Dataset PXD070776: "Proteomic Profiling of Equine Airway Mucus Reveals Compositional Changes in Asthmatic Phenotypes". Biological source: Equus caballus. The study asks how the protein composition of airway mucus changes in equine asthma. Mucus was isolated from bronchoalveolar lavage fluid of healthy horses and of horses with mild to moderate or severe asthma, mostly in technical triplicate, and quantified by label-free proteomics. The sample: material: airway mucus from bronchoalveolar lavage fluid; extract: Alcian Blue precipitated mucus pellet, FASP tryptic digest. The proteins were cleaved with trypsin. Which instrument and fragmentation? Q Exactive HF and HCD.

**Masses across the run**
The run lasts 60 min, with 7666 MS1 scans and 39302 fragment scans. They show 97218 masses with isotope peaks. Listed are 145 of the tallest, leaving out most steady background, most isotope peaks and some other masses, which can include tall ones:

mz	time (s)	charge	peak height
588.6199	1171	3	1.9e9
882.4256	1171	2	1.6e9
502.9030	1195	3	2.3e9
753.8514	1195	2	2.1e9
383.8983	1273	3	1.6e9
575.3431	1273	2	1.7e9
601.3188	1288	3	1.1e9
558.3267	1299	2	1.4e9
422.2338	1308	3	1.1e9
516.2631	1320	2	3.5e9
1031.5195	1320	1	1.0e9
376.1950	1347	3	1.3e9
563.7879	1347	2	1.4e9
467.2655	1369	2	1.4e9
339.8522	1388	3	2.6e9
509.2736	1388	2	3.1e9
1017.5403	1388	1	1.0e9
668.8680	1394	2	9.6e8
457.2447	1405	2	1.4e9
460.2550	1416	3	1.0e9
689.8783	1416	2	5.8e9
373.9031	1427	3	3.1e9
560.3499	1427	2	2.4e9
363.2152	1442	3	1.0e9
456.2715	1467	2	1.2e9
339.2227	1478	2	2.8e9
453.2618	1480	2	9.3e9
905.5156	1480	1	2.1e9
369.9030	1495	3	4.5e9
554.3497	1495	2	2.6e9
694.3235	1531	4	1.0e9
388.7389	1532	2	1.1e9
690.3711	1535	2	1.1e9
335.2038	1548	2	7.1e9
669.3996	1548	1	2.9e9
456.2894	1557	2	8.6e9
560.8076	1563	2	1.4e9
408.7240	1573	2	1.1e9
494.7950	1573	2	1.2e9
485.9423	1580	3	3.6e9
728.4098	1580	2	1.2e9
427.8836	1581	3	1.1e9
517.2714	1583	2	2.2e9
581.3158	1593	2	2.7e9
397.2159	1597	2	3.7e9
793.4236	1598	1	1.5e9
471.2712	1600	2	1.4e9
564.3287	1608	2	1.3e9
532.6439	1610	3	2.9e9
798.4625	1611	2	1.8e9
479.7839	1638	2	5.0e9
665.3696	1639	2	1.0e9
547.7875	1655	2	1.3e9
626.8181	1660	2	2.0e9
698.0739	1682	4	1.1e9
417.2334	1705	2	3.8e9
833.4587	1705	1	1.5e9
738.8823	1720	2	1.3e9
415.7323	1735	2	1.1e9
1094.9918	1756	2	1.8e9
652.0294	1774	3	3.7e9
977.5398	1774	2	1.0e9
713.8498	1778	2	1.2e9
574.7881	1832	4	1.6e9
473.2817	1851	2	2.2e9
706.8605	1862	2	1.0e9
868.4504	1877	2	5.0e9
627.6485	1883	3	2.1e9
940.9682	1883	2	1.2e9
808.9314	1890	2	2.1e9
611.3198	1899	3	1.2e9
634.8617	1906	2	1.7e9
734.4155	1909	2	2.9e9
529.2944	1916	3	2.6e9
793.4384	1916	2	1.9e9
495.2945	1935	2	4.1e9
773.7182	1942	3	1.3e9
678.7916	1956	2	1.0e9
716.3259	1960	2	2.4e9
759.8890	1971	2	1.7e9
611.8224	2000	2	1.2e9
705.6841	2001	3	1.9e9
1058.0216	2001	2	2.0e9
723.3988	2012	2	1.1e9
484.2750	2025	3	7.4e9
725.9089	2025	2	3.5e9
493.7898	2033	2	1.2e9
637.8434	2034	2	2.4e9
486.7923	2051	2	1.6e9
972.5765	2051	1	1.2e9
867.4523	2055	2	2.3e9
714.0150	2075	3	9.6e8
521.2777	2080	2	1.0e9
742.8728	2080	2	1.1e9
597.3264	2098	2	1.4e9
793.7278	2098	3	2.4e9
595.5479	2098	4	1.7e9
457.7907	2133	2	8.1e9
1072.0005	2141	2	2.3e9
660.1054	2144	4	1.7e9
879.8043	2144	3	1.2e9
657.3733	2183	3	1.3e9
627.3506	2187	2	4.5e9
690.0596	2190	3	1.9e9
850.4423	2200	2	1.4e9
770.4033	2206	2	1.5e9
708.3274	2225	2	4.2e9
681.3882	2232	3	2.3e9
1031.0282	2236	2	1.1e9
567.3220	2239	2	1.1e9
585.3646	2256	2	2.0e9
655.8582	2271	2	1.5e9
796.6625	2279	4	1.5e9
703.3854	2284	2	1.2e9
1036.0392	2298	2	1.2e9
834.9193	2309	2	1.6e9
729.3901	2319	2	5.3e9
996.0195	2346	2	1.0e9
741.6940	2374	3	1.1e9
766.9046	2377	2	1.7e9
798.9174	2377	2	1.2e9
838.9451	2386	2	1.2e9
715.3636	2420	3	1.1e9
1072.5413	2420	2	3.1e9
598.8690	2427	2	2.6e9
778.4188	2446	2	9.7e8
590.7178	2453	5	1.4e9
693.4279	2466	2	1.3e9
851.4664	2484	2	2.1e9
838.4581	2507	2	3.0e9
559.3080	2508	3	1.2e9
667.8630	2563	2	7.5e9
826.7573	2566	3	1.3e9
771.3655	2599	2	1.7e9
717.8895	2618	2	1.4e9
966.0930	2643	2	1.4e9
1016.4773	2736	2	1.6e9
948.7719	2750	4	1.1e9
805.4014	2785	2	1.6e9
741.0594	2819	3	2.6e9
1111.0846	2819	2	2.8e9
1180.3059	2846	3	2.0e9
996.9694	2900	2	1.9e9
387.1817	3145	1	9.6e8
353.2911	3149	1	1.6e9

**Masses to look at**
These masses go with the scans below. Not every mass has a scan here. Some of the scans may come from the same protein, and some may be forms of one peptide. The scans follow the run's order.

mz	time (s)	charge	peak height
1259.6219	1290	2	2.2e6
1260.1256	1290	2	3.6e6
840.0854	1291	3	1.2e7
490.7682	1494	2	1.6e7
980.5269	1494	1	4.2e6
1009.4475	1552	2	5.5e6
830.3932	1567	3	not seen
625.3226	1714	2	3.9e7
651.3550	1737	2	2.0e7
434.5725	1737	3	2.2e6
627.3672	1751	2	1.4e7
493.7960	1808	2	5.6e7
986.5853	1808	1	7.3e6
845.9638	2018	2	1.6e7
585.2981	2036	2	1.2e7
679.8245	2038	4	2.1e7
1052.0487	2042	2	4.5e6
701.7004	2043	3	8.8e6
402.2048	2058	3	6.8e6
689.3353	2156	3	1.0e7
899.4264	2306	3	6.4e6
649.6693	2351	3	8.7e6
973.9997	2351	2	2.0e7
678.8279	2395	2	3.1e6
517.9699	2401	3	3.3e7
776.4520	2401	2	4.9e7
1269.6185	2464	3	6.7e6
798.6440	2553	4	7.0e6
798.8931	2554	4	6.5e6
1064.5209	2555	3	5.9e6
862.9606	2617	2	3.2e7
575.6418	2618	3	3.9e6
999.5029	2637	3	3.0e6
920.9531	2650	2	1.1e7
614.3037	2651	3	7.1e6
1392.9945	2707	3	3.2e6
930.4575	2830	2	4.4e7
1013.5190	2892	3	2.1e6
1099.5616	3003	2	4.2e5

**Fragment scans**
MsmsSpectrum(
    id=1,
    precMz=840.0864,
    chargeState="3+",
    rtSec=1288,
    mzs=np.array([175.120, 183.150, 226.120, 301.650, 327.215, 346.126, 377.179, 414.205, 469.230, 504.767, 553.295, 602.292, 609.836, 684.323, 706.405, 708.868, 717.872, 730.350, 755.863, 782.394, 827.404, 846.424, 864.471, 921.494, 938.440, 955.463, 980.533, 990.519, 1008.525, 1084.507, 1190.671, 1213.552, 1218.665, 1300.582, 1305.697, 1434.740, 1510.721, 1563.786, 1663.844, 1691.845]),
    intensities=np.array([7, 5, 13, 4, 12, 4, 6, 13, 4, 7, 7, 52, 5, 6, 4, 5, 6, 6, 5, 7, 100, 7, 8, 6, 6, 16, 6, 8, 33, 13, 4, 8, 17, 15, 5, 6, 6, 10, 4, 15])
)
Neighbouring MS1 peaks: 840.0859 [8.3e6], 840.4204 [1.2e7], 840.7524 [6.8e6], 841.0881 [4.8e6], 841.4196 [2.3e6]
Matched peaks: 175.120 y(1) +R; 377.179 y(3) +SD; 602.292 y(5) +PQ; 301.650 y(5)++; 730.350 y(6) +Q; 827.404 y(7) +P; 414.205 y(7)++; 955.463 y(8) +Q; 1084.507 y(9) +E; 1213.552 y(10) +E; 1300.582 y(11) +S; 1510.721 y(13) +PL; 755.863 y(13)++; 327.215 b(3) +LGR; 706.405 b(7); 864.471 b(9) +SA; 921.494 b(10) +G; 1008.525 b(11) +S; 504.767 b(11)++; 553.295 b(12)++ +P; 1218.665 b(13) +L; 609.836 b(13)++; 1305.697 b(14) +S; 1434.740 b(15) +E; 717.872 b(15)++; 1563.786 b(16) +E; 782.394 b(16)++; 1691.845 b(17) +Q; 846.424 b(17)++; 938.440 y(8)-NH3; 469.230 y(8)-H2O++; 990.519 b(11)-H2O; 708.868 b(15)-H2O++; 980.533 a(11); 1190.671 a(13); 1663.844 a(17); 226.120 int PQ; 346.126 int SEE; 684.323 int PLSEEQ
Leading candidate: LGRPGPQSAGSPLSEEQPQPQSDR
ID confidence: 0.99
Protein: Neutrophil cytosolic factor 1 (NCF1, A0A9L0QYV6)

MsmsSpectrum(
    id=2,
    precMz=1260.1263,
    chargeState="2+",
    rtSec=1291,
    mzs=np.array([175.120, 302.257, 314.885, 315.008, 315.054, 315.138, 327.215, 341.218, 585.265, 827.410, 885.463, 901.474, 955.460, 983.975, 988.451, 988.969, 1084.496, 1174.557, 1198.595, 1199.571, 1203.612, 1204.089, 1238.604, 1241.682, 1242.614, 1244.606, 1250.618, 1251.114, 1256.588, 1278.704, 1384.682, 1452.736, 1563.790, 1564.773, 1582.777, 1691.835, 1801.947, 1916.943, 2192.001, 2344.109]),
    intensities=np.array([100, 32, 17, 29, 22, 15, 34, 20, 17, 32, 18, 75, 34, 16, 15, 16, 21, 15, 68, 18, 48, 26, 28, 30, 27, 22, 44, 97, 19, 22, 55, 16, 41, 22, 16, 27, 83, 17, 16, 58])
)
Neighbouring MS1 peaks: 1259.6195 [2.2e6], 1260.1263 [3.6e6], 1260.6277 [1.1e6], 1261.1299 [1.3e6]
Matched peaks: 175.120 y(1) +R; 827.410 y(7); 955.460 y(8) +Q; 1084.496 y(9) +E; 2192.001 y(21); 1174.557 y(22)++ +R; 327.215 b(3) +LGR; 1563.790 b(16); 1691.835 b(17) +Q; 1916.943 b(19) +PQ; 2344.109 b(23); 585.265 y(5)-NH3; 1250.618 precursor-H2O++; 1251.114 precursor-NH3++
Leading candidate: LGRPGPQSAGSPLSEEQPQPQSDR picked at isotope +1
ID confidence: 0.90
Protein: Neutrophil cytosolic factor 1 (NCF1, A0A9L0QYV6)

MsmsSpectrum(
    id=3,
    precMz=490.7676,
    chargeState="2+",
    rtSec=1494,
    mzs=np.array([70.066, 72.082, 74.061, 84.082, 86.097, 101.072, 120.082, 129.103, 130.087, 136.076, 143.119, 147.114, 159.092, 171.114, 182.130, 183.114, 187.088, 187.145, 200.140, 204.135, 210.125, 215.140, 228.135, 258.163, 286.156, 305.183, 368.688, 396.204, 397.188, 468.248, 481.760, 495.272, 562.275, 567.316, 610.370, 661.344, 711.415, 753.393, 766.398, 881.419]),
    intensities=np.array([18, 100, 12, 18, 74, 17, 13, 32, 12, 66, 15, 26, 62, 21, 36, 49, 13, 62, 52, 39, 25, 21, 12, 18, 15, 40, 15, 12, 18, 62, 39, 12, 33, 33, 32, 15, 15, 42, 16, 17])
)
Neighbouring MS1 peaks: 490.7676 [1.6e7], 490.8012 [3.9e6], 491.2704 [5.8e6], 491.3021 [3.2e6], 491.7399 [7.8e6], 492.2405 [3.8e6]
Matched peaks: 147.114 y(1) +K; 204.135 y(2) +G; 305.183 y(3) +T; 468.248 y(4) +Y; 567.316 y(5) +V; 753.393 y(6) +W; 228.135 b(2) +QV; 129.103 y(1)-H2O; 130.087 y(1)-NH3; 368.688 y(6)-NH3++; 210.125 b(2)-H2O; 396.204 b(3)-H2O; 397.188 b(3)-NH3; 495.272 b(4)-H2O; 101.072 a(1); 200.140 a(2); 481.760 precursor-H2O++; 258.163 int VW-CO; 286.156 int VW; 72.082 V immonium; 74.061 T immonium; 84.082 K-NH3 immonium; 136.076 Y immonium; 159.092 W immonium
Leading candidate: QVWVYTGK
ID confidence: 0.99
Protein: Matrix metalloproteinase-9 (A8HDR2)

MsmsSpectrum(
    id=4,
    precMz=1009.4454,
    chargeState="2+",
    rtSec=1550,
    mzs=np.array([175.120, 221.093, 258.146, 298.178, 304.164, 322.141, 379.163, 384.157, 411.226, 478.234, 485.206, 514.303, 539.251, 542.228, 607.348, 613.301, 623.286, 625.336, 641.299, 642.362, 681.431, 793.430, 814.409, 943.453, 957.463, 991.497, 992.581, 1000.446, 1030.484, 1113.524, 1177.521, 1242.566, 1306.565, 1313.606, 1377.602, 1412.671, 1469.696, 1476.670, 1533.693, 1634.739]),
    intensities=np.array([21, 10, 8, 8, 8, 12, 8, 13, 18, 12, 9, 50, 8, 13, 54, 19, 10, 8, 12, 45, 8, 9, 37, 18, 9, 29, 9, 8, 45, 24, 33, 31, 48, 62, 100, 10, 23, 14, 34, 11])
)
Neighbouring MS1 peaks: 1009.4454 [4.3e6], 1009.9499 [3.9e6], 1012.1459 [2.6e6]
Matched peaks: 175.120 y(1) +R; 304.164 y(2) +E; 514.303 y(4) +PL; 642.362 y(5) +Q; 814.409 y(7) +GD; 943.453 y(8) +E; 1030.484 y(9) +S; 1177.521 y(10) +M(+15.99); 1306.565 y(11) +E; 1377.602 y(12) +A; 1476.670 y(13) +V; 1533.693 y(14) +G; 1634.739 y(15) +T; 221.093 b(2) +YG; 384.157 b(3) +Y; 485.206 b(4) +T; 542.228 b(5) +G; 641.299 b(6) +V; 625.336 y(5)-NH3; 1113.524 y(10)-CH4SO; 1242.566 y(11)-CH4SO; 1313.606 y(12)-CH4SO; 1412.671 y(13)-CH4SO; 1469.696 y(14)-CH4SO; 623.286 b(6)-H2O; 613.301 a(6); 1000.446 precursor-H2O++; 258.146 int TGV; 322.141 int GYT; 379.163 int GYTG
Leading candidate: YGYTGVAEM(+15.99)SEGDQPLER
ID confidence: 0.99
Protein: Matrix metalloproteinase-9 (A8HDR2)

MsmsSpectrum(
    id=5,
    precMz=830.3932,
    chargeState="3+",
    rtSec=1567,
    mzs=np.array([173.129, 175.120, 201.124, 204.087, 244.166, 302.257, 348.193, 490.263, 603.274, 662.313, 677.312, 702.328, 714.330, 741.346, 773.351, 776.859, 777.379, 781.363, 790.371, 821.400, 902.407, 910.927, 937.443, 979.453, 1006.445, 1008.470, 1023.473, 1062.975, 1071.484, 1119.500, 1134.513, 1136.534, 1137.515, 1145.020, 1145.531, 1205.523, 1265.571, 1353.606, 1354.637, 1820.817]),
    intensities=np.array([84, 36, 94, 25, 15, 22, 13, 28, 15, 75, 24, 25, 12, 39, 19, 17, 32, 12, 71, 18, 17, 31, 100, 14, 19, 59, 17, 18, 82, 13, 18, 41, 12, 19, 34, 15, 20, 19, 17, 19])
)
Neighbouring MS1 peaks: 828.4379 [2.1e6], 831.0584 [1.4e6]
Matched peaks: 175.120 y(1) +R; 490.263 y(4) +ESV; 662.313 y(6) +GD; 790.371 y(7) +Q; 937.443 y(8) +F; 1008.470 y(9) +A; 1136.534 y(10) +Q; 1265.571 y(11) +E; 1820.817 y(16); 910.927 y(16)++; 979.453 y(17)++ +H; 1071.484 y(19)++ +PS; 1145.020 y(20)++ +F; 201.124 b(2) +SL; 348.193 b(3) +F; 1353.606 b(12); 677.312 b(12)++; 741.346 b(13)++ +Q; 776.859 b(14)++ +A; 773.351 y(7)-NH3; 1119.500 y(10)-NH3; 902.407 y(16)-NH3++; 1062.975 y(19)-NH3++; 173.129 a(2); 1145.531 y(20)++ isotope
Leading candidate: SLFPSHPHSAYEQAFQGDESVR
ID confidence: 0.99
Protein: Prolow-density lipoprotein receptor-related protein 1 (LRP1, F6PMY4)

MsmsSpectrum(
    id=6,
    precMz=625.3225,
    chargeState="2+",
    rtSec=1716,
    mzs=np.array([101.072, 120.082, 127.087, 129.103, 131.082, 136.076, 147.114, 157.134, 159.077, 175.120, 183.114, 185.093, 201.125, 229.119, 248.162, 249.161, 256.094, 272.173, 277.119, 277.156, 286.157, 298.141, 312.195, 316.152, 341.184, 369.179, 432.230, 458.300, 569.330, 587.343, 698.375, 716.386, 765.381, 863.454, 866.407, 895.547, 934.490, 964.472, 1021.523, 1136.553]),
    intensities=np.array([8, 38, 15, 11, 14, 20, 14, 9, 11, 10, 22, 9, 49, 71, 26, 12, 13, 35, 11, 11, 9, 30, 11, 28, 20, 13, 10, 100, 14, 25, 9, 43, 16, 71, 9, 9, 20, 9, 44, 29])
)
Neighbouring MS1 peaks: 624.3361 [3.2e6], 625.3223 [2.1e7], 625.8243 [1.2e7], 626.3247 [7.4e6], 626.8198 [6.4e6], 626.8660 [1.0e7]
Matched peaks: 147.114 y(1) +K; 248.162 y(2) +T; 458.300 y(4) +PL; 587.343 y(5) +E; 716.386 y(6) +E; 863.454 y(7) +F; 432.230 y(7)++; 934.490 y(8) +A; 1021.523 y(9) +S; 1136.553 y(10) +D; 229.119 b(2) +LD; 316.152 b(3) +S; 129.103 y(1)-H2O; 569.330 y(5)-H2O; 698.375 y(6)-H2O; 298.141 b(3)-H2O; 369.179 b(4)-H2O; 201.125 a(2); 131.082 int SA-CO; 159.077 int SA; 277.119 int FE; 312.195 int PLT; 120.082 F immonium
Leading candidate: LDSAFEEPLTK
ID confidence: 0.99
Protein: Matrix metalloproteinase-9 (A8HDR2)

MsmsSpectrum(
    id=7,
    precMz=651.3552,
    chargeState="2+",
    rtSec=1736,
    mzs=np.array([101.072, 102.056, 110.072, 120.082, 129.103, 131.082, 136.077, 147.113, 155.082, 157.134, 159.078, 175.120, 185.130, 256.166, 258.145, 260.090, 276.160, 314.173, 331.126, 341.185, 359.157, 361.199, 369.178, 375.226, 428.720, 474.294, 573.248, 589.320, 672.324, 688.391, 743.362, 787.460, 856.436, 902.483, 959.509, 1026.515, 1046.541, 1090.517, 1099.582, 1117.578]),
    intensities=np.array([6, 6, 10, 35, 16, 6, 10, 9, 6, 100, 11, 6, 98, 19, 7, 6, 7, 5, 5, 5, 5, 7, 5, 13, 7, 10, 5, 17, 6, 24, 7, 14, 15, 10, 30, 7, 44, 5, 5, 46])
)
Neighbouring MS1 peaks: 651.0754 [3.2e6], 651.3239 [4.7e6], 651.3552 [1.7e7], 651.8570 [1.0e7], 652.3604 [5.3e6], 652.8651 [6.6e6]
Matched peaks: 147.113 y(1) +K; 276.160 y(2) +E; 375.226 y(3) +V; 474.294 y(4) +V; 589.320 y(5) +D; 688.391 y(6) +V; 787.460 y(7) +V; 902.483 y(8) +D; 959.509 y(9) +G; 1046.541 y(10) +S; 1117.578 y(11) +A; 185.130 b(2) +AL; 256.166 b(3) +A; 129.103 y(1)-H2O; 258.145 y(2)-H2O; 157.134 a(2); 131.082 int AS-CO; 159.078 int AS; 260.090 int SGD; 314.173 int DVV; 331.126 int ASGD; 359.157 int SGDV; 102.056 E immonium
Leading candidate: ALASGDVVDVVEK
ID confidence: 0.99
Protein: Neutrophil cytosolic factor 1 (NCF1, A0A9L0QYV6)

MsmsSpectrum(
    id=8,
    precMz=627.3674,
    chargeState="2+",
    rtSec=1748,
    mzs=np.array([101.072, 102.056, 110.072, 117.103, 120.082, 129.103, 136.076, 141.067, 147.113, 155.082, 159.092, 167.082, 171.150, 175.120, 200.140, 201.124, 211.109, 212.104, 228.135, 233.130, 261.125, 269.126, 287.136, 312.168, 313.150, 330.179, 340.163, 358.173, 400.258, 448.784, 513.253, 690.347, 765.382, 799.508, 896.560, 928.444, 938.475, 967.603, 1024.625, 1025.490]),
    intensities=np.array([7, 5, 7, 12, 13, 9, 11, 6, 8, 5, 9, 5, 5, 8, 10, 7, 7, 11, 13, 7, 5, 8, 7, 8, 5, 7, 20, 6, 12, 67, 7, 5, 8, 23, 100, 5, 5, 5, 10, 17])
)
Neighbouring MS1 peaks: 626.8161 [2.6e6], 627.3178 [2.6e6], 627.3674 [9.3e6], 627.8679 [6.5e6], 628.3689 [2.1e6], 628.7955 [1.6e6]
Matched peaks: 175.120 y(1) +R; 799.508 y(7); 400.258 y(7)++; 896.560 y(8) +P; 448.784 y(8)++; 967.603 y(9) +A; 1024.625 y(10) +G; 287.136 b(4); 358.173 b(5) +A; 141.067 b(2)-H2O; 212.104 b(3)-H2O; 269.126 b(4)-H2O; 340.163 b(5)-H2O; 330.179 a(5); 201.124 int TV
Leading candidate: GTAGAPPTVTLLR
ID confidence: 0.90
Protein: Prolow-density lipoprotein receptor-related protein 1 (LRP1, F6PMY4)

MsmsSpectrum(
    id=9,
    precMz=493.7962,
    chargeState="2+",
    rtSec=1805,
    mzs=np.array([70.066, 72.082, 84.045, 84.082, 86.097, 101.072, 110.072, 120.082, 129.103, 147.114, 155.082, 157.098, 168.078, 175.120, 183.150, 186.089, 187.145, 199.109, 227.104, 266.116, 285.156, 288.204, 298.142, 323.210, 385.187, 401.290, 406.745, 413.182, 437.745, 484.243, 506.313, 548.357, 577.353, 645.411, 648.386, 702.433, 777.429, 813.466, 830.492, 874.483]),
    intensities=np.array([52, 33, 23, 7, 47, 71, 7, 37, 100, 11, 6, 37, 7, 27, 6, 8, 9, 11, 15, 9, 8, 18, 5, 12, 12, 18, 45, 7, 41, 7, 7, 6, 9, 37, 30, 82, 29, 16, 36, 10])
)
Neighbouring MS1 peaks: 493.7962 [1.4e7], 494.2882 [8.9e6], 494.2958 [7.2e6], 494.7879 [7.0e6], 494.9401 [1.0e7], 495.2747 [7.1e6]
Matched peaks: 175.120 y(1) +R; 288.204 y(2) +I; 401.290 y(3) +L; 548.357 y(4) +F; 645.411 y(5) +P; 323.210 y(5)++; 702.433 y(6) +G; 830.492 y(7) +Q; 157.098 b(2) +GV; 285.156 b(3) +Q; 813.466 y(7)-NH3; 129.103 a(2); 155.082 int GP; 186.089 int QG; 70.066 P immonium; 72.082 V immonium; 84.045 Q-NH3 immonium; 86.097 L/I immonium; 101.072 Q immonium; 120.082 F immonium
Leading candidate: GVQGPFLIR
ID confidence: 0.99
Protein: Matrix metalloproteinase-9 (A8HDR2)

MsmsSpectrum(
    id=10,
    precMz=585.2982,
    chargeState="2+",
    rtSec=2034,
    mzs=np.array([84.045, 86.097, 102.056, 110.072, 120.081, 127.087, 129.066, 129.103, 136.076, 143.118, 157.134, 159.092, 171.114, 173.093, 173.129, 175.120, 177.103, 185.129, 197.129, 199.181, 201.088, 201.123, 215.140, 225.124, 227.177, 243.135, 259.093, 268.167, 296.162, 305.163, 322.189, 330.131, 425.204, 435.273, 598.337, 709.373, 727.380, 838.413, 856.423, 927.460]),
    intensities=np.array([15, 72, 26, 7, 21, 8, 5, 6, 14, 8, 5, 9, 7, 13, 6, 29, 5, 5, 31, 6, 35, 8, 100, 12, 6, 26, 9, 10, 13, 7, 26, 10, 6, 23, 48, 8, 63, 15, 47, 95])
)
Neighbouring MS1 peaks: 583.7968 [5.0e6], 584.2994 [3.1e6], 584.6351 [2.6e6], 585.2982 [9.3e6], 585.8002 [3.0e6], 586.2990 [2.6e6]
Matched peaks: 175.120 y(1) +R; 322.189 y(2) +F; 435.273 y(3) +L; 598.337 y(4) +Y; 727.380 y(5) +E; 856.423 y(6) +E; 927.460 y(7) +A; 243.135 b(2) +EL; 305.163 y(2)-NH3; 709.373 y(5)-H2O; 838.413 y(6)-H2O; 225.124 b(2)-H2O; 296.162 b(3)-H2O; 425.204 b(4)-H2O; 102.056 a(1); 215.140 a(2); 157.134 int LA-CO; 173.093 int AE-CO; 185.129 int LA; 201.088 int AE; 259.093 int EE; 330.131 int AEE; 84.045 E-H2O immonium; 86.097 L/I immonium; 120.081 F immonium; 136.076 Y immonium
Leading candidate: ELAEEYLFR
ID confidence: 0.99
Protein: Matrix metalloproteinase-9 (A8HDR2)

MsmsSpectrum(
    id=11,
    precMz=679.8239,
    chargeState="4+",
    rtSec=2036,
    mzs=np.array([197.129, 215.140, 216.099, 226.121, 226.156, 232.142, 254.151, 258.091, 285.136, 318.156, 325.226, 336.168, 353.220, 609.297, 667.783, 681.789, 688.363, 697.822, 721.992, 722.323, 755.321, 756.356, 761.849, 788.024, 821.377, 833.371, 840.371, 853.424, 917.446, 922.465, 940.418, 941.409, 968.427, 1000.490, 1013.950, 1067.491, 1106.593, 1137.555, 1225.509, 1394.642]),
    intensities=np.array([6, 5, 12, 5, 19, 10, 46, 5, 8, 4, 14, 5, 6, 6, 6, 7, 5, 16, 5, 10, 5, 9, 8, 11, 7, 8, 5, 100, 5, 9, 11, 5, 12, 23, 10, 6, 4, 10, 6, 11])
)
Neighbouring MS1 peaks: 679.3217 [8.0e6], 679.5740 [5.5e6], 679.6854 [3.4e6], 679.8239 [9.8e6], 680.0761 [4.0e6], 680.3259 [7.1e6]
Matched peaks: 232.142 y(2) +GR; 609.297 y(5) +TFE; 853.424 y(7) +PF; 1000.490 y(8) +F; 1137.555 y(9) +H; 1394.642 y(11) +PC(+57.02); 697.822 y(11)++; 761.849 y(13)++ +GA; 940.418 y(17)++; 1013.950 y(18)++ +F; 721.992 y(19)+++ +H; 788.024 y(21)+++ +PT; 254.151 b(3) +GPV; 353.220 b(4) +V; 226.156 a(3); 325.226 a(4); 197.129 int PV; 226.121 int GAP; 258.091 int PC(+57.02); 285.136 int HF; 318.156 int PTH-H2O; 336.168 int PTH; 722.323 y(19)+++ isotope
Leading candidate: GPVVPTHFGNADGAPC(+57.02)HFPFTFEGR picked at isotope +2
ID confidence: 0.99
Protein: Matrix metalloproteinase-9 (A8HDR2)

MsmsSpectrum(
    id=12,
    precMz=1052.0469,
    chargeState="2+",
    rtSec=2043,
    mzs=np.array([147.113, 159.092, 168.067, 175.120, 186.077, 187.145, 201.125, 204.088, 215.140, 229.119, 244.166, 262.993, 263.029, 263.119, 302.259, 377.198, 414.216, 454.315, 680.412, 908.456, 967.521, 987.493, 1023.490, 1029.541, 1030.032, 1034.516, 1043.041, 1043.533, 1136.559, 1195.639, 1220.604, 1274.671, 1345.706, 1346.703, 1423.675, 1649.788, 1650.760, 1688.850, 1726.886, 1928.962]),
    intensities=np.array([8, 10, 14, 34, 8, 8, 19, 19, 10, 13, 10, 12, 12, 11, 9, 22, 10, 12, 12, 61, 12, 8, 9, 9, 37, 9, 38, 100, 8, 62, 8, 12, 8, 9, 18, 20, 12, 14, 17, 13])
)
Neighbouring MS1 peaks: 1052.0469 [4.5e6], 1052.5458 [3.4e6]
Matched peaks: 175.120 y(1) +R; 377.198 y(3) +AM; 908.456 y(8); 1023.490 y(9) +D; 1136.559 y(10) +L; 1423.675 y(13) +TGE; 1649.788 y(15) +PE; 454.315 b(4); 680.412 b(6) +PE; 967.521 b(9) +TGE; 1195.639 b(11) +LD; 1726.886 b(16); 1928.962 b(18) +AM; 1043.041 precursor-H2O++; 1043.533 precursor-NH3++; 187.145 int TL-CO; 201.125 int LD-CO; 215.140 int TL; 229.119 int LD
Leading candidate: RLALPETGELDSTTLEAMR
ID confidence: 0.90
Protein: Matrix metalloproteinase-9 (A8HDR2)

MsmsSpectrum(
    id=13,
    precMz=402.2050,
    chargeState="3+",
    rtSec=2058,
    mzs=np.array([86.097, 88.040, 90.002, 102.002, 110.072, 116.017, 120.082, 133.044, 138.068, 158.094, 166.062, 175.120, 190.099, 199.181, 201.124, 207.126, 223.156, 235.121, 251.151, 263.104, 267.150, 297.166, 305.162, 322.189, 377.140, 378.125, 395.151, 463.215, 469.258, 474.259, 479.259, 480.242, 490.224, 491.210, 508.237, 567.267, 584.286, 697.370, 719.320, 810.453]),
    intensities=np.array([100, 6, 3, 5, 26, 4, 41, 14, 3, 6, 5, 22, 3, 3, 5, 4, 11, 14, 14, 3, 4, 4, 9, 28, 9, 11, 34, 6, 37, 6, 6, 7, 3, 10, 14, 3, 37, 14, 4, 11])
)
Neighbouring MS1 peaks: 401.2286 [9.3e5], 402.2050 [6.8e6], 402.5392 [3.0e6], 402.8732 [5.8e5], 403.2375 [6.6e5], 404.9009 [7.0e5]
Matched peaks: 175.120 y(1) +R; 322.189 y(2) +F; 469.258 y(3) +F; 584.286 y(4) +D; 697.370 y(5) +L; 810.453 y(6) +L; 474.259 y(7)++ +H; 395.151 b(3) +C(+57.02)PH; 508.237 b(4) +L; 158.094 y(1)-NH3; 305.162 y(2)-NH3; 377.140 b(3)-H2O; 490.224 b(4)-H2O; 133.044 a(1); 480.242 a(4); 207.126 int PH-CO; 223.156 int HL-CO; 235.121 int PH; 251.151 int HL; 263.104 int DF; 86.097 L/I immonium; 88.040 D immonium; 110.072 H immonium; 120.082 F immonium
Leading candidate: C(+57.02)PHLLDFFR
ID confidence: 0.99
Protein: Neutrophil cytosolic factor 1 (NCF1, A0A9L0QYV6)

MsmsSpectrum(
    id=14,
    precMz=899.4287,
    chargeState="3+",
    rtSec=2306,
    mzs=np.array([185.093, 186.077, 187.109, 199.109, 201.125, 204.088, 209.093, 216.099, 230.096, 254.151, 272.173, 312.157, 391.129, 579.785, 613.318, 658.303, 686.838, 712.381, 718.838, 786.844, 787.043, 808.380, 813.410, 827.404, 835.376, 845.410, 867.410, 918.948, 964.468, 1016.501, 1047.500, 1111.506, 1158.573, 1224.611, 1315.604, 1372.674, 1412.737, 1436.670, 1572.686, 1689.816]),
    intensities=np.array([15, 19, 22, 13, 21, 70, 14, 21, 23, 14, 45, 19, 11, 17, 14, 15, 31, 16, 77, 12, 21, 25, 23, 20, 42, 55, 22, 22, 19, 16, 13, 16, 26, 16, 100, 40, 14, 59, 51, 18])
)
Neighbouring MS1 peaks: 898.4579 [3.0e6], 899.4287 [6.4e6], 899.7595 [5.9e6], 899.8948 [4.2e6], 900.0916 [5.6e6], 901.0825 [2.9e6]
Matched peaks: 613.318 y(4); 712.381 y(5) +V; 827.404 y(6) +D; 964.468 y(7) +H; 1111.506 y(8) +M(+15.99); 1436.670 y(11) +PLD; 718.838 y(11)++; 1689.816 y(14) +PGV; 845.410 y(14)++; 918.948 y(15)++ +F; 808.380 y(20)+++; 187.109 b(2) +SV; 1047.500 y(8)-CH4SO; 1372.674 y(11)-CH4SO; 686.838 y(11)-CH4SO++; 813.410 y(14)-CH4SO++; 254.151 int PGV; 312.157 int PVD; 391.129 int DQM(+15.99)
Leading candidate: SVSPVDQM(+15.99)FPGVPLDM(+15.99)HDVFQYR
ID confidence: 0.90
Protein: Matrix metalloproteinase-9 (A8HDR2)

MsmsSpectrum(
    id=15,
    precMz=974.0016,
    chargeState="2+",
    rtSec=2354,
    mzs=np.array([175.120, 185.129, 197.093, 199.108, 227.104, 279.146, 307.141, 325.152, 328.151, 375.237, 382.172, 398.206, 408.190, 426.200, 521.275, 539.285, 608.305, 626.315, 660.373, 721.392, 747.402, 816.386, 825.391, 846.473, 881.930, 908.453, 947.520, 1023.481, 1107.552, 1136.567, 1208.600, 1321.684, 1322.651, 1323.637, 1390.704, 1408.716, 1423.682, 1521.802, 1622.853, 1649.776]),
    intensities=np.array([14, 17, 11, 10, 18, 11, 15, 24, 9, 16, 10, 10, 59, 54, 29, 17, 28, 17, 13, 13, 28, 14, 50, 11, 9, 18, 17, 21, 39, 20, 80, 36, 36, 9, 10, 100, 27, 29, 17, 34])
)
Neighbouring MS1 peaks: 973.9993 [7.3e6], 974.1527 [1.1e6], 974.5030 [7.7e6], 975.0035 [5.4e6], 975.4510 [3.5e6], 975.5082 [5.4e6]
Against scan 12, the neutral mass is about 156.09 Da lighter. Recurring here: that scan's y(1), y(8), y(9), y(10), y(13) and y(15).
Matched peaks: 175.120 y(1) +R; 908.453 y(8); 1023.481 y(9) +D; 1136.567 y(10) +L; 1423.682 y(13) +TGE; 1649.776 y(15) +PE; 825.391 y(15)++; 881.930 y(16)++ +L; 185.129 b(2) +LA; 816.386 y(15)-H2O++; 328.151 int PET
Leading candidate: LALPETGELDSTTLEAMR
ID confidence: 0.90
Protein: Matrix metalloproteinase-9 (A8HDR2)

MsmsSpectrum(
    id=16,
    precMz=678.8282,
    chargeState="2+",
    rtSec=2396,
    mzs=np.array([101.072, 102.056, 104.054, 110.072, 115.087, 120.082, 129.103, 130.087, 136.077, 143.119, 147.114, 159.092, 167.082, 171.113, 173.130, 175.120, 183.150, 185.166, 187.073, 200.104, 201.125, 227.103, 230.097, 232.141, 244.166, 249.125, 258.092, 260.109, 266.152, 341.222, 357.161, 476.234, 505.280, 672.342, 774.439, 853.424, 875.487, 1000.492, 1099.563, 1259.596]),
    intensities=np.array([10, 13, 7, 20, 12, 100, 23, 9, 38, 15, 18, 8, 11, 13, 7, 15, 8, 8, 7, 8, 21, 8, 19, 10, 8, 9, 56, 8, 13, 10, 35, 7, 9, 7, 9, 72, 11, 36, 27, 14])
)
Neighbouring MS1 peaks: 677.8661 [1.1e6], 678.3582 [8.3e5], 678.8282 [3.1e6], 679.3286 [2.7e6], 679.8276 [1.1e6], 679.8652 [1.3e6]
Matched peaks: 175.120 y(1) +R; 232.141 y(2) +G; 853.424 y(7); 1000.492 y(8) +F; 1099.563 y(9) +V; 1259.596 y(10) +C(+57.02); 258.092 b(2) +PC(+57.02); 357.161 b(3) +V; 230.097 a(2); 187.073 int EG; 249.125 int FT; 260.109 int C(+57.02)V; 102.056 E immonium; 120.082 F immonium
Leading candidate: PC(+57.02)VFPFTFEGR
ID confidence: 0.99
Protein: Matrix metalloproteinase-9 (A8HDR2)

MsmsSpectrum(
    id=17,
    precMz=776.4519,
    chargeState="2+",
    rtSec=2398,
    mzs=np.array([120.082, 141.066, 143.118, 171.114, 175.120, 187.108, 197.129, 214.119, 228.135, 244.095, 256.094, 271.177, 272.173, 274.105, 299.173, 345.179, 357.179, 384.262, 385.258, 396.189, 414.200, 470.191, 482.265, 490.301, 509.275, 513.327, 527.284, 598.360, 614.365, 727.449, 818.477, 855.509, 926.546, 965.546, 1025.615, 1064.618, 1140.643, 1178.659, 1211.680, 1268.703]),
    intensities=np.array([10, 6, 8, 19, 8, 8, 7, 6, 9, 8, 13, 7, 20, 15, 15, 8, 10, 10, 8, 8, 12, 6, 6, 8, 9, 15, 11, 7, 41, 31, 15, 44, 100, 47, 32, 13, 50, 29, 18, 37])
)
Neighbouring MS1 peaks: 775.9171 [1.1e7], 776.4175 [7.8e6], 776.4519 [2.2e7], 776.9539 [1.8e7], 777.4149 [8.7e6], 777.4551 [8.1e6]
Matched peaks: 175.120 y(1) +R; 272.173 y(2) +P; 385.258 y(3) +L; 614.365 y(6) +TGA; 727.449 y(7) +I; 855.509 y(8) +Q; 926.546 y(9) +A; 1025.615 y(10) +V; 1140.643 y(11) +D; 1211.680 y(12) +A; 1268.703 y(13) +G; 171.114 b(2) +LG; 527.284 b(6); 509.275 b(6)-H2O; 143.118 a(2); 228.135 int GLG; 244.095 int GAD; 299.173 int VAQ; 357.179 int LGAD; 414.200 int DVAQ
Leading candidate: LGLGADVAQITGALPR
ID confidence: 0.99
Protein: Matrix metalloproteinase-9 (A8HDR2)
Another precursor seems to contribute: GTDVNVFNTILTTR, charge 2, m/z 775.92; its peaks: 274.105 b(3); 490.301 y(4); 818.477 y(7); 965.546 y(8); 1064.618 y(9); 1178.659 y(10)

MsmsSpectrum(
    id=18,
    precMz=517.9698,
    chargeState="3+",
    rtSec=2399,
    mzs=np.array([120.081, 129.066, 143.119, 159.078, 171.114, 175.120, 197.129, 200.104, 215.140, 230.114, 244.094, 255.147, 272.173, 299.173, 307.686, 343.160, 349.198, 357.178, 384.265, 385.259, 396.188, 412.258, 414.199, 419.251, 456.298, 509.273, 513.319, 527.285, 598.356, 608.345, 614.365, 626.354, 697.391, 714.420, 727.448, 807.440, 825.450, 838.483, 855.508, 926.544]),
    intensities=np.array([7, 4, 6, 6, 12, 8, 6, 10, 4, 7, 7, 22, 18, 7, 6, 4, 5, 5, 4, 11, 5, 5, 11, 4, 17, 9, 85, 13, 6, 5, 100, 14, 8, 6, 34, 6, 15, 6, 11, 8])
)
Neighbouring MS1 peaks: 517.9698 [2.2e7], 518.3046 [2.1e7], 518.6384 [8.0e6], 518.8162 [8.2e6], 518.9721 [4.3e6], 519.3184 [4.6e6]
The same neutral mass as scan 17, at another charge and at about the same time. Recurring here: scan 17's b(6), y(1), y(2), y(3), y(6), y(7), y(8) and y(9).
Matched peaks: 175.120 y(1) +R; 272.173 y(2) +P; 385.259 y(3) +L; 456.298 y(4) +A; 513.319 y(5) +G; 614.365 y(6) +T; 307.686 y(6)++; 727.448 y(7) +I; 855.508 y(8) +Q; 926.544 y(9) +A; 171.114 b(2) +LG; 412.258 b(5) +LGA; 527.285 b(6) +D; 626.354 b(7) +V; 697.391 b(8) +A; 825.450 b(9) +Q; 255.147 y(2)-NH3; 299.173 y(6)-NH3++; 838.483 y(8)-NH3; 419.251 y(8)-H2O++; 509.273 b(6)-H2O; 608.345 b(7)-H2O; 807.440 b(9)-H2O; 143.119 a(2); 384.265 a(5); 598.356 a(7); 129.066 int GA; 159.078 int TG; 197.129 int IT-H2O; 200.104 int AQ; 215.140 int IT; 230.114 int TGA; 244.094 int GAD; 357.178 int LGAD; 414.199 int DVAQ
Leading candidate: LGLGADVAQITGALPR
ID confidence: 0.99
Protein: Matrix metalloproteinase-9 (A8HDR2)

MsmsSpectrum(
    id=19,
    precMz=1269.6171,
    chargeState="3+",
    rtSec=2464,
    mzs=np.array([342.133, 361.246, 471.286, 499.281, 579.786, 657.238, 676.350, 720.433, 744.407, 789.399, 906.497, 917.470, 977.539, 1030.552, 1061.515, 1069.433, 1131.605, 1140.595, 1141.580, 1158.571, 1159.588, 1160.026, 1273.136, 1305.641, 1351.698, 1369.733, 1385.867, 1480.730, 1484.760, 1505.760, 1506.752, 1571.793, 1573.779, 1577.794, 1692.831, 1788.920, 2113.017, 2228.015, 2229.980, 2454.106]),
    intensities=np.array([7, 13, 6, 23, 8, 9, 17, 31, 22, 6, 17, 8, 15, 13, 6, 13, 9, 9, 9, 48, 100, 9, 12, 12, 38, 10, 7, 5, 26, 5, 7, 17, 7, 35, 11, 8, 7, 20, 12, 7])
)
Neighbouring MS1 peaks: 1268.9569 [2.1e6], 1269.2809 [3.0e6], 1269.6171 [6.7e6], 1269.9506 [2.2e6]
Matched peaks: 361.246 y(3) +TIK; 720.433 y(6) +PYV; 906.497 y(8) +GE; 977.539 y(9) +A; 1140.595 y(10) +Y; 1351.698 y(12) +PN; 676.350 y(12)++; 1480.730 y(13) +E; 1577.794 y(14) +P; 789.399 y(14)++; 1692.831 y(15) +D; 499.281 b(4); 917.470 b(8); 1030.552 b(9) +L; 1159.588 b(10) +E; 1369.733 b(12) +PL; 1484.760 b(13) +D; 1571.793 b(14) +S; 2113.017 b(19); 2228.015 b(20) +D; 2454.106 b(22) +PE; 1141.580 b(10)-H2O; 471.286 a(4); 1131.605 a(10); 342.133 int PDE; 657.238 int PDEAED
Leading candidate: RGWVPASYLEPLDSPDEAEDPEPNYAGEPYVTIK picked at isotope +2
ID confidence: 0.90
Protein: Neutrophil cytosolic factor 1 (NCF1, A0A9L0QYV6)

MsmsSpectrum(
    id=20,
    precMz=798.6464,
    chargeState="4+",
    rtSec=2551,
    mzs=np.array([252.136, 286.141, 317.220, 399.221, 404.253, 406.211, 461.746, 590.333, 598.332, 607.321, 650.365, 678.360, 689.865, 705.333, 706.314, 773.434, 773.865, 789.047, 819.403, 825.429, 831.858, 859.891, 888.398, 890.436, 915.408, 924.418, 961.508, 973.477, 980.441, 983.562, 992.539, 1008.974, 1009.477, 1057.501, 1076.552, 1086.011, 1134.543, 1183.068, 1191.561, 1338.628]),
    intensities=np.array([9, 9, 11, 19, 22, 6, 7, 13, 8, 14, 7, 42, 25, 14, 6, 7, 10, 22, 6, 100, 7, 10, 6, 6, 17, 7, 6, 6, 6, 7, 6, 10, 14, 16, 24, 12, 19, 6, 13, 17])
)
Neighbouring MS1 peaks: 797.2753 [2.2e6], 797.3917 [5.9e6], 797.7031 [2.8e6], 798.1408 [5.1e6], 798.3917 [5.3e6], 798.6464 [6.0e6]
Matched peaks: 317.220 y(3) +LGK; 404.253 y(4) +S; 590.333 y(5) +W; 961.508 y(8) +EEL; 1191.561 y(10) +DD; 1338.628 y(11) +F; 773.865 y(13)++ +AH; 859.891 y(15)++ +GD; 1008.974 y(18)++ +GIQ; 1086.011 y(20)++ +GP; 1134.543 y(21)++ +P; 1183.068 y(22)++ +P; 789.047 y(22)+++; 286.141 b(3) +DGL; 399.221 b(4) +L; 607.321 b(6) +AH; 678.360 b(7) +A; 825.429 b(8) +F; 461.746 b(9)++ +P; 1076.552 b(11) +PG; 1057.501 b(21)++; 915.408 y(16)-NH3++; 650.365 a(7); 252.136 int PPG; 406.211 int PPGPG; 1009.477 y(18)++ isotope
Leading candidate: DGLLAHAFPPGPGIQGDAHFDDEELWSLGK picked at isotope +2
ID confidence: 0.99
Protein: Matrix metalloproteinase-9 (A8HDR2)

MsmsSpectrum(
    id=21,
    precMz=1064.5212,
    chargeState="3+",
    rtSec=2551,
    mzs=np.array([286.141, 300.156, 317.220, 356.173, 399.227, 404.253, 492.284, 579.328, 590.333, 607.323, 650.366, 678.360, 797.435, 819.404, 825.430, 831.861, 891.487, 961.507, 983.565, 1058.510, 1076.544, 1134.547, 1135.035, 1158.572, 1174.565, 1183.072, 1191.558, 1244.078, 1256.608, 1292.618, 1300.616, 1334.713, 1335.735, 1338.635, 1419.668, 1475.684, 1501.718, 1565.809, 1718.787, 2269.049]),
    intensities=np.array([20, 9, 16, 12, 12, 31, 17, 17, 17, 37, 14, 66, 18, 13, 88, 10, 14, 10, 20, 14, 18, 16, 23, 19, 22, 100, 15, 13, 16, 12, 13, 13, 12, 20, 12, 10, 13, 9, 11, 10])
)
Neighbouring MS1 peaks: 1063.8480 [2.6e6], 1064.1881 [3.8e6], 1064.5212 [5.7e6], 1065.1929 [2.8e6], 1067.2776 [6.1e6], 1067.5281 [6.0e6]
Matched peaks: 317.220 y(3) +LGK; 404.253 y(4) +S; 590.333 y(5) +W; 961.507 y(8) +EEL; 1191.558 y(10) +DD; 1338.635 y(11) +F; 1475.684 y(12) +H; 1718.787 y(15) +GDA; 1134.547 y(21)++; 1183.072 y(22)++ +P; 1256.608 y(23)++ +F; 286.141 b(3) +DGL; 399.227 b(4) +L; 607.323 b(6) +AH; 678.360 b(7) +A; 825.430 b(8) +F; 1076.544 b(11) +PPG; 1244.078 b(24)++; 1300.616 b(25)++ +L; 1058.510 y(9)-H2O; 1174.565 y(22)-NH3++; 579.328 a(6); 650.366 a(7); 797.435 a(8); 356.173 int HAF
Leading candidate: DGLLAHAFPPGPGIQGDAHFDDEELWSLGK picked at isotope +2
ID confidence: 0.99
Protein: Matrix metalloproteinase-9 (A8HDR2)

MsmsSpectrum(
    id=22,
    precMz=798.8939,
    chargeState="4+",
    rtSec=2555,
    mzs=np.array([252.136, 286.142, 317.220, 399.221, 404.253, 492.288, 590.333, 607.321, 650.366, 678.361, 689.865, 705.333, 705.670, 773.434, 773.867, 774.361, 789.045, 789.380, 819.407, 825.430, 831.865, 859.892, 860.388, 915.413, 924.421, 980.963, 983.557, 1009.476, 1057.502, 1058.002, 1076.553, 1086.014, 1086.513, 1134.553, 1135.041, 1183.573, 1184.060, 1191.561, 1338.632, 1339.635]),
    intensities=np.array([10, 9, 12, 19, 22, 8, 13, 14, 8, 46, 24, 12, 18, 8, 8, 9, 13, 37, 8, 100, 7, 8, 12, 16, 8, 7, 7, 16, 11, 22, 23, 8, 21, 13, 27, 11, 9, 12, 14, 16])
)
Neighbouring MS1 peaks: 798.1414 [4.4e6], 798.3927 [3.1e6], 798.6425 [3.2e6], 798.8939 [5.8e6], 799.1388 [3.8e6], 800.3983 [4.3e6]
Matched peaks: 317.220 y(3) +LGK; 404.253 y(4) +S; 590.333 y(5) +W; 1191.561 y(10); 1338.632 y(11) +F; 773.867 y(13)++ +AH; 859.892 y(15)++ +GD; 1086.014 y(20)++; 789.045 y(22)+++ +PP; 286.142 b(3) +DGL; 399.221 b(4) +L; 607.321 b(6) +AH; 678.361 b(7) +A; 825.430 b(8) +F; 1076.553 b(11) +PPG; 915.413 y(16)-NH3++; 650.366 a(7); 252.136 int PPG; 774.361 y(13)++ isotope; 789.380 y(22)+++ isotope; 860.388 y(15)++ isotope; 1086.513 y(20)++ isotope; 1339.635 y(11) isotope
Leading candidate: DGLLAHAFPPGPGIQGDAHFDDEELWSLGK picked at isotope +3
ID confidence: 0.80
Next best: DGLLAHAFPPGPGIQ(+0.98)GDAHFDDEELWSLGK picked at isotope +2 [0.20]
Protein: Matrix metalloproteinase-9 (A8HDR2)

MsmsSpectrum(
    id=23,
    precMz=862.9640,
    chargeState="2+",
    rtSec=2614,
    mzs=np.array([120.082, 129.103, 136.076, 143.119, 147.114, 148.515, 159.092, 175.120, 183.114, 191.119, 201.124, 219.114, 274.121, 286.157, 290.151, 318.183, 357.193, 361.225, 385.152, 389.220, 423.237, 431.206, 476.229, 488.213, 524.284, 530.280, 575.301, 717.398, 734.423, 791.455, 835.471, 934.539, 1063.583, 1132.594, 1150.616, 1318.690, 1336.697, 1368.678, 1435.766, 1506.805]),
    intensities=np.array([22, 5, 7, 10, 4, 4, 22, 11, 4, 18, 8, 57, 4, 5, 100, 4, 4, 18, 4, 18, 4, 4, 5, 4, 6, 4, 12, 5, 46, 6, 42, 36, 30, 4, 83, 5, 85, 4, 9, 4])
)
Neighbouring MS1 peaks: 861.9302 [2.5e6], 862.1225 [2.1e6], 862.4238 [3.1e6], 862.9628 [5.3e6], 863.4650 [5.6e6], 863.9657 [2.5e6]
Matched peaks: 175.120 y(1) +R; 423.237 y(3) +FT; 524.284 y(4) +T; 734.423 y(6) +PL; 835.471 y(7) +T; 934.539 y(8) +V; 1063.583 y(9) +E; 1150.616 y(10) +S; 1336.697 y(11) +W; 1435.766 y(12) +V; 1506.805 y(13) +A; 219.114 b(2) +AF; 290.151 b(3) +A; 389.220 b(4) +V; 575.301 b(5) +W; 717.398 y(6)-NH3; 1318.690 y(11)-H2O; 191.119 a(2); 361.225 a(4); 183.114 int VT-H2O; 201.124 int VT; 274.121 int WS; 286.157 int VW; 318.183 int FAV; 357.193 int AVW; 120.082 F immonium; 159.092 W immonium
Leading candidate: AFAVWSEVTPLTFTR
ID confidence: 0.90
Protein: Matrix metalloproteinase-9 (A8HDR2)

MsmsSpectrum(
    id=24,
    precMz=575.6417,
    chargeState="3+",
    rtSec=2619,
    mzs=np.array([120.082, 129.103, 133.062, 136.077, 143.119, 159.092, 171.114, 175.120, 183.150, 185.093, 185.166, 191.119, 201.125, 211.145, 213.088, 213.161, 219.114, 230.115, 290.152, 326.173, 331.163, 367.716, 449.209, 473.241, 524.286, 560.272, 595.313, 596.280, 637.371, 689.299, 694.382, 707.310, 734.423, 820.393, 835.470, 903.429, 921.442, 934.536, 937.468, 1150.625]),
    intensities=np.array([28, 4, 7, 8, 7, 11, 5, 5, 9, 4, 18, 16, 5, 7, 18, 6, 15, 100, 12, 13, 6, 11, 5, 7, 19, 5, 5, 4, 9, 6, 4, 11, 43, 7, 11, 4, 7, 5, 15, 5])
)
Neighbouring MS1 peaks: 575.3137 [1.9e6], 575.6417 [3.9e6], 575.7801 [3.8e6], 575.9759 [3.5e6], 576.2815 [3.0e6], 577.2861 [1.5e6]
Same neutral mass as scan 23, at another charge and at about the same time. Shared peaks include scan 23's b(2), b(3), y(1), y(4), y(6), y(7), y(8) and y(10).
Matched peaks: 175.120 y(1) +R; 524.286 y(4) +TFT; 637.371 y(5) +L; 734.423 y(6) +P; 367.716 y(6)++; 835.470 y(7) +T; 934.536 y(8) +V; 1150.625 y(10) +SE; 219.114 b(2) +AF; 290.152 b(3) +A; 191.119 a(2); 120.082 F immonium; 159.092 W immonium
Leading candidate: AFAVWSEVTPLTFTR
ID confidence: 0.99
Protein: Matrix metalloproteinase-9 (A8HDR2)

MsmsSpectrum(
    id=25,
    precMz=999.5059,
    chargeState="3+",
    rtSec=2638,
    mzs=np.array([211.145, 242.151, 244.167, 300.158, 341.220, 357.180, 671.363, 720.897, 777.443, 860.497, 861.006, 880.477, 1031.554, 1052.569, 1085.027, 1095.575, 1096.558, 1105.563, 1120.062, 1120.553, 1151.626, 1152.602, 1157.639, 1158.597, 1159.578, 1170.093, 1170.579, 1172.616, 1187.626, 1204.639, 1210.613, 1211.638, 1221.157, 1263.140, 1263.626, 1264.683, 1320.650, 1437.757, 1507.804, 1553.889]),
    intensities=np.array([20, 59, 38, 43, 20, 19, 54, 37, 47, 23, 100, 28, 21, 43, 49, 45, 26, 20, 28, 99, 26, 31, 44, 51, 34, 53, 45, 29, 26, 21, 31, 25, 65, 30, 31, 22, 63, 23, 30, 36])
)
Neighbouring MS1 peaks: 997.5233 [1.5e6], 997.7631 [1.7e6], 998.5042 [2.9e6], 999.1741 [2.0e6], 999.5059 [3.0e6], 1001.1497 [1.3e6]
Matched peaks: no assignments
Leading candidate: no reliable match

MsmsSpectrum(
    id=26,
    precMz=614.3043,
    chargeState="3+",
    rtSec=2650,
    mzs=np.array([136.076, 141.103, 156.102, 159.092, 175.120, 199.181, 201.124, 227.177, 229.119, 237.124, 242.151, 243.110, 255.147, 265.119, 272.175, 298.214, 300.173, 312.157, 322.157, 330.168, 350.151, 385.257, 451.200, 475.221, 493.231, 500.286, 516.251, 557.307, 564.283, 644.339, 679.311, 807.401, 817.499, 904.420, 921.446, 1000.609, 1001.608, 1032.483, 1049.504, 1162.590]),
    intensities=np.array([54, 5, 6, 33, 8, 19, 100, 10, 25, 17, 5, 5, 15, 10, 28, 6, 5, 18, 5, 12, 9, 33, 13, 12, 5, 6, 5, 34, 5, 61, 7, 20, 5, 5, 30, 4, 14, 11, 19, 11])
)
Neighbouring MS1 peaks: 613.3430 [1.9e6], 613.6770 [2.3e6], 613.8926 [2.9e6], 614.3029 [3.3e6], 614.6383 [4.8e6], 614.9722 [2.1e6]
Matched peaks: 175.120 y(1) +R; 272.175 y(2) +P; 385.257 y(3) +L; 500.286 y(4) +D; 557.307 y(5) +G; 644.339 y(6) +S; 807.401 y(7) +Y; 921.446 y(8) +N; 1049.504 y(9) +Q; 1162.590 y(10) +I; 229.119 b(2) +DI; 330.168 b(3) +T; 493.231 b(4) +Y; 679.311 b(5) +W; 255.147 y(2)-NH3; 904.420 y(8)-NH3; 1032.483 y(9)-NH3; 516.251 y(9)-H2O++; 312.157 b(3)-H2O; 475.221 b(4)-H2O; 201.124 a(2); 237.124 int TY-CO; 242.151 int IQ; 243.110 int QN; 265.119 int TY; 300.173 int WI; 322.157 int YW-CO; 350.151 int YW; 451.200 int TYW; 564.283 int ITYW; 136.076 Y immonium; 159.092 W immonium
Leading candidate: DITYWIQNYSGDLPR
ID confidence: 0.99
Protein: Matrix metalloproteinase-9 (A8HDR2)

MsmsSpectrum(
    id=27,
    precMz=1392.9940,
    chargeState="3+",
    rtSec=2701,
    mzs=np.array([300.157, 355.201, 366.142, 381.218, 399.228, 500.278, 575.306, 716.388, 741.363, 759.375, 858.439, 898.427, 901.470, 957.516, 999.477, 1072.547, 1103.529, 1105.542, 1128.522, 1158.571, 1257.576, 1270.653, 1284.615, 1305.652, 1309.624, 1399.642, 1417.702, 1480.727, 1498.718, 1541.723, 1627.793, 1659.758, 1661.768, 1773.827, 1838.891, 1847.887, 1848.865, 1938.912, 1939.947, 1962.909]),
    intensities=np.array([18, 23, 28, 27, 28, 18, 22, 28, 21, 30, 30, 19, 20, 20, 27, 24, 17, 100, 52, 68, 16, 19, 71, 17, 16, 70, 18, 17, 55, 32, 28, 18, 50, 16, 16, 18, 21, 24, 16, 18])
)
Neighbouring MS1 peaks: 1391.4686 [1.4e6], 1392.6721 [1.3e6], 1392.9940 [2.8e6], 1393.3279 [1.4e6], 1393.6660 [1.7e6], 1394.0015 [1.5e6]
Matched peaks: no assignments
Leading candidate: no confident match

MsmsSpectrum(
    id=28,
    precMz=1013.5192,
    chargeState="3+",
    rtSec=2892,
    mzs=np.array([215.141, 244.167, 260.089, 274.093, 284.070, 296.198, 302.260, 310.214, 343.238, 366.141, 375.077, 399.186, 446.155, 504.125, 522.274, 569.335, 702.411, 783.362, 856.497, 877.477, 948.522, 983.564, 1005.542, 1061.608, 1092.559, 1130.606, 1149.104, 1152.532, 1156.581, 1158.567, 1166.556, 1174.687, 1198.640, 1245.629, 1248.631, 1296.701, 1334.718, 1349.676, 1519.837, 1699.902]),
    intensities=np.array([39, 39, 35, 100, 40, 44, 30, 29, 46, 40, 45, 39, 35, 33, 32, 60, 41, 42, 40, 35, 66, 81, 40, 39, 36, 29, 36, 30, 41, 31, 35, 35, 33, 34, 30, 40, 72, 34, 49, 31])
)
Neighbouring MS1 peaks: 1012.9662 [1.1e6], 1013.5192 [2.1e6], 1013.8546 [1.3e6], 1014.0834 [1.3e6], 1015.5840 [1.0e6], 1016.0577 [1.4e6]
Matched peaks: 948.522 y(8); 1005.542 y(9) +G; 1248.631 y(11) +DQ; 1349.676 y(12) +T; 569.335 b(6)
Leading candidate: VEGIAVDWIAGNIYWTDQGFDVIEVAR picked at isotope +2
ID confidence: 0.60
Protein: Prolow-density lipoprotein receptor-related protein 1 (LRP1, F6PMY4), if the peptide is right

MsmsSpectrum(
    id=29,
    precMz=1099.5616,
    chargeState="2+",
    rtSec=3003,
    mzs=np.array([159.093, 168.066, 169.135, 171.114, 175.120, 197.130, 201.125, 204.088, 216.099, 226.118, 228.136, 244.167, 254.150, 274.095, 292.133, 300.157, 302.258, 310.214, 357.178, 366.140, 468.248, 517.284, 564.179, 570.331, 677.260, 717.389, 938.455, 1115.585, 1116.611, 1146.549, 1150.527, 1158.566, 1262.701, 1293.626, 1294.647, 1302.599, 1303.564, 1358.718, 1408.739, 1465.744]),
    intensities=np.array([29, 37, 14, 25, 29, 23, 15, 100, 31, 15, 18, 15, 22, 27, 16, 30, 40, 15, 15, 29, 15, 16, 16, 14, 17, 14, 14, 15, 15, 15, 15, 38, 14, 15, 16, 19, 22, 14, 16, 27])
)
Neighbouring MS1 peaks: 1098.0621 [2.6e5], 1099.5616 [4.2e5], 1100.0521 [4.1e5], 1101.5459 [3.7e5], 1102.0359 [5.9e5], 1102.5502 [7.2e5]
Matched peaks: no assignments
Leading candidate: no peptide assigned

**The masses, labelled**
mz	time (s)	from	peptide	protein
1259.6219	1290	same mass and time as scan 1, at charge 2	LGRPGPQSAGSPLSEEQPQPQSDR	NCF1
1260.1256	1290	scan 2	LGRPGPQSAGSPLSEEQPQPQSDR picked at isotope +1	NCF1
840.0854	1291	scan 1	LGRPGPQSAGSPLSEEQPQPQSDR	NCF1
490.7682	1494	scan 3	QVWVYTGK	Matrix metalloproteinase-9 (A8HDR2)
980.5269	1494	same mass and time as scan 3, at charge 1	QVWVYTGK	Matrix metalloproteinase-9 (A8HDR2)
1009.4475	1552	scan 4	YGYTGVAEM(+15.99)SEGDQPLER	Matrix metalloproteinase-9 (A8HDR2)
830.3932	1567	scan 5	SLFPSHPHSAYEQAFQGDESVR	LRP1
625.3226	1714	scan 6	LDSAFEEPLTK	Matrix metalloproteinase-9 (A8HDR2)
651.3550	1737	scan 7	ALASGDVVDVVEK	NCF1
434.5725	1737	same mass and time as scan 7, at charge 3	ALASGDVVDVVEK	NCF1
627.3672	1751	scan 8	GTAGAPPTVTLLR	LRP1
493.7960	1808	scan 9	GVQGPFLIR	Matrix metalloproteinase-9 (A8HDR2)
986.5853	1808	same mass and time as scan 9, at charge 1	GVQGPFLIR	Matrix metalloproteinase-9 (A8HDR2)
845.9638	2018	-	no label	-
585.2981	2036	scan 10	ELAEEYLFR	Matrix metalloproteinase-9 (A8HDR2)
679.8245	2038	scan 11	GPVVPTHFGNADGAPC(+57.02)HFPFTFEGR picked at isotope +2	Matrix metalloproteinase-9 (A8HDR2)
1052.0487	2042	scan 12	RLALPETGELDSTTLEAMR	Matrix metalloproteinase-9 (A8HDR2)
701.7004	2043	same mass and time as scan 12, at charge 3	RLALPETGELDSTTLEAMR	Matrix metalloproteinase-9 (A8HDR2)
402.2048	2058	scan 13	C(+57.02)PHLLDFFR	NCF1
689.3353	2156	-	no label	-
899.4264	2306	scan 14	SVSPVDQM(+15.99)FPGVPLDM(+15.99)HDVFQYR	Matrix metalloproteinase-9 (A8HDR2)
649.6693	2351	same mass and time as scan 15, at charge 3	LALPETGELDSTTLEAMR	Matrix metalloproteinase-9 (A8HDR2)
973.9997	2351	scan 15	LALPETGELDSTTLEAMR	Matrix metalloproteinase-9 (A8HDR2)
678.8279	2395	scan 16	PC(+57.02)VFPFTFEGR	Matrix metalloproteinase-9 (A8HDR2)
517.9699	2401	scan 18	LGLGADVAQITGALPR	Matrix metalloproteinase-9 (A8HDR2)
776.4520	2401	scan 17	LGLGADVAQITGALPR	Matrix metalloproteinase-9 (A8HDR2)
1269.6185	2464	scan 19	RGWVPASYLEPLDSPDEAEDPEPNYAGEPYVTIK picked at isotope +2	NCF1
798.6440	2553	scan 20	DGLLAHAFPPGPGIQGDAHFDDEELWSLGK picked at isotope +2	Matrix metalloproteinase-9 (A8HDR2)
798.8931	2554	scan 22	DGLLAHAFPPGPGIQGDAHFDDEELWSLGK picked at isotope +3 (uncertain)	Matrix metalloproteinase-9 (A8HDR2)
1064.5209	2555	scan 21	DGLLAHAFPPGPGIQGDAHFDDEELWSLGK picked at isotope +2	Matrix metalloproteinase-9 (A8HDR2)
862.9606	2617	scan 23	AFAVWSEVTPLTFTR	Matrix metalloproteinase-9 (A8HDR2)
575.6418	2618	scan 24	AFAVWSEVTPLTFTR	Matrix metalloproteinase-9 (A8HDR2)
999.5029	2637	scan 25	no label	-
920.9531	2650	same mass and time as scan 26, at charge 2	DITYWIQNYSGDLPR	Matrix metalloproteinase-9 (A8HDR2)
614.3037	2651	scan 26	DITYWIQNYSGDLPR	Matrix metalloproteinase-9 (A8HDR2)
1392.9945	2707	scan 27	no label	-
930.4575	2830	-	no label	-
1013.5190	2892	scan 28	VEGIAVDWIAGNIYWTDQGFDVIEVAR picked at isotope +2 (uncertain)	LRP1, if the peptide is right
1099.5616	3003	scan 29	no label	-

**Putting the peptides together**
- Scans 1, 2, 7, 13 and 19: 4 peptides of Neutrophil cytosolic factor 1 (NCF1, A0A9L0QYV6). These scans cover residues 111-119, 176-188, 202-235 and 339-362 of its 394 residues.
- Scans 3, 4, 6, 9, 10, 11, 12, 14, 15, 16, 17, 18, 20, 21, 22, 23, 24 and 26: 14 peptides of Matrix metalloproteinase-9 (A8HDR2). These scans cover residues 43-69, 77-95, 120-134, 144-158, 185-239, 287-297, 556-564, 574-584, 593-600, 611-626 and 653-675 of its 714 residues.
- Scans 5 and 8: 2 peptides of Prolow-density lipoprotein receptor-related protein 1 (LRP1, F6PMY4). These scans cover residues 771-783 and 3897-3918 of its 4561 residues. Scan 28 may belong here too.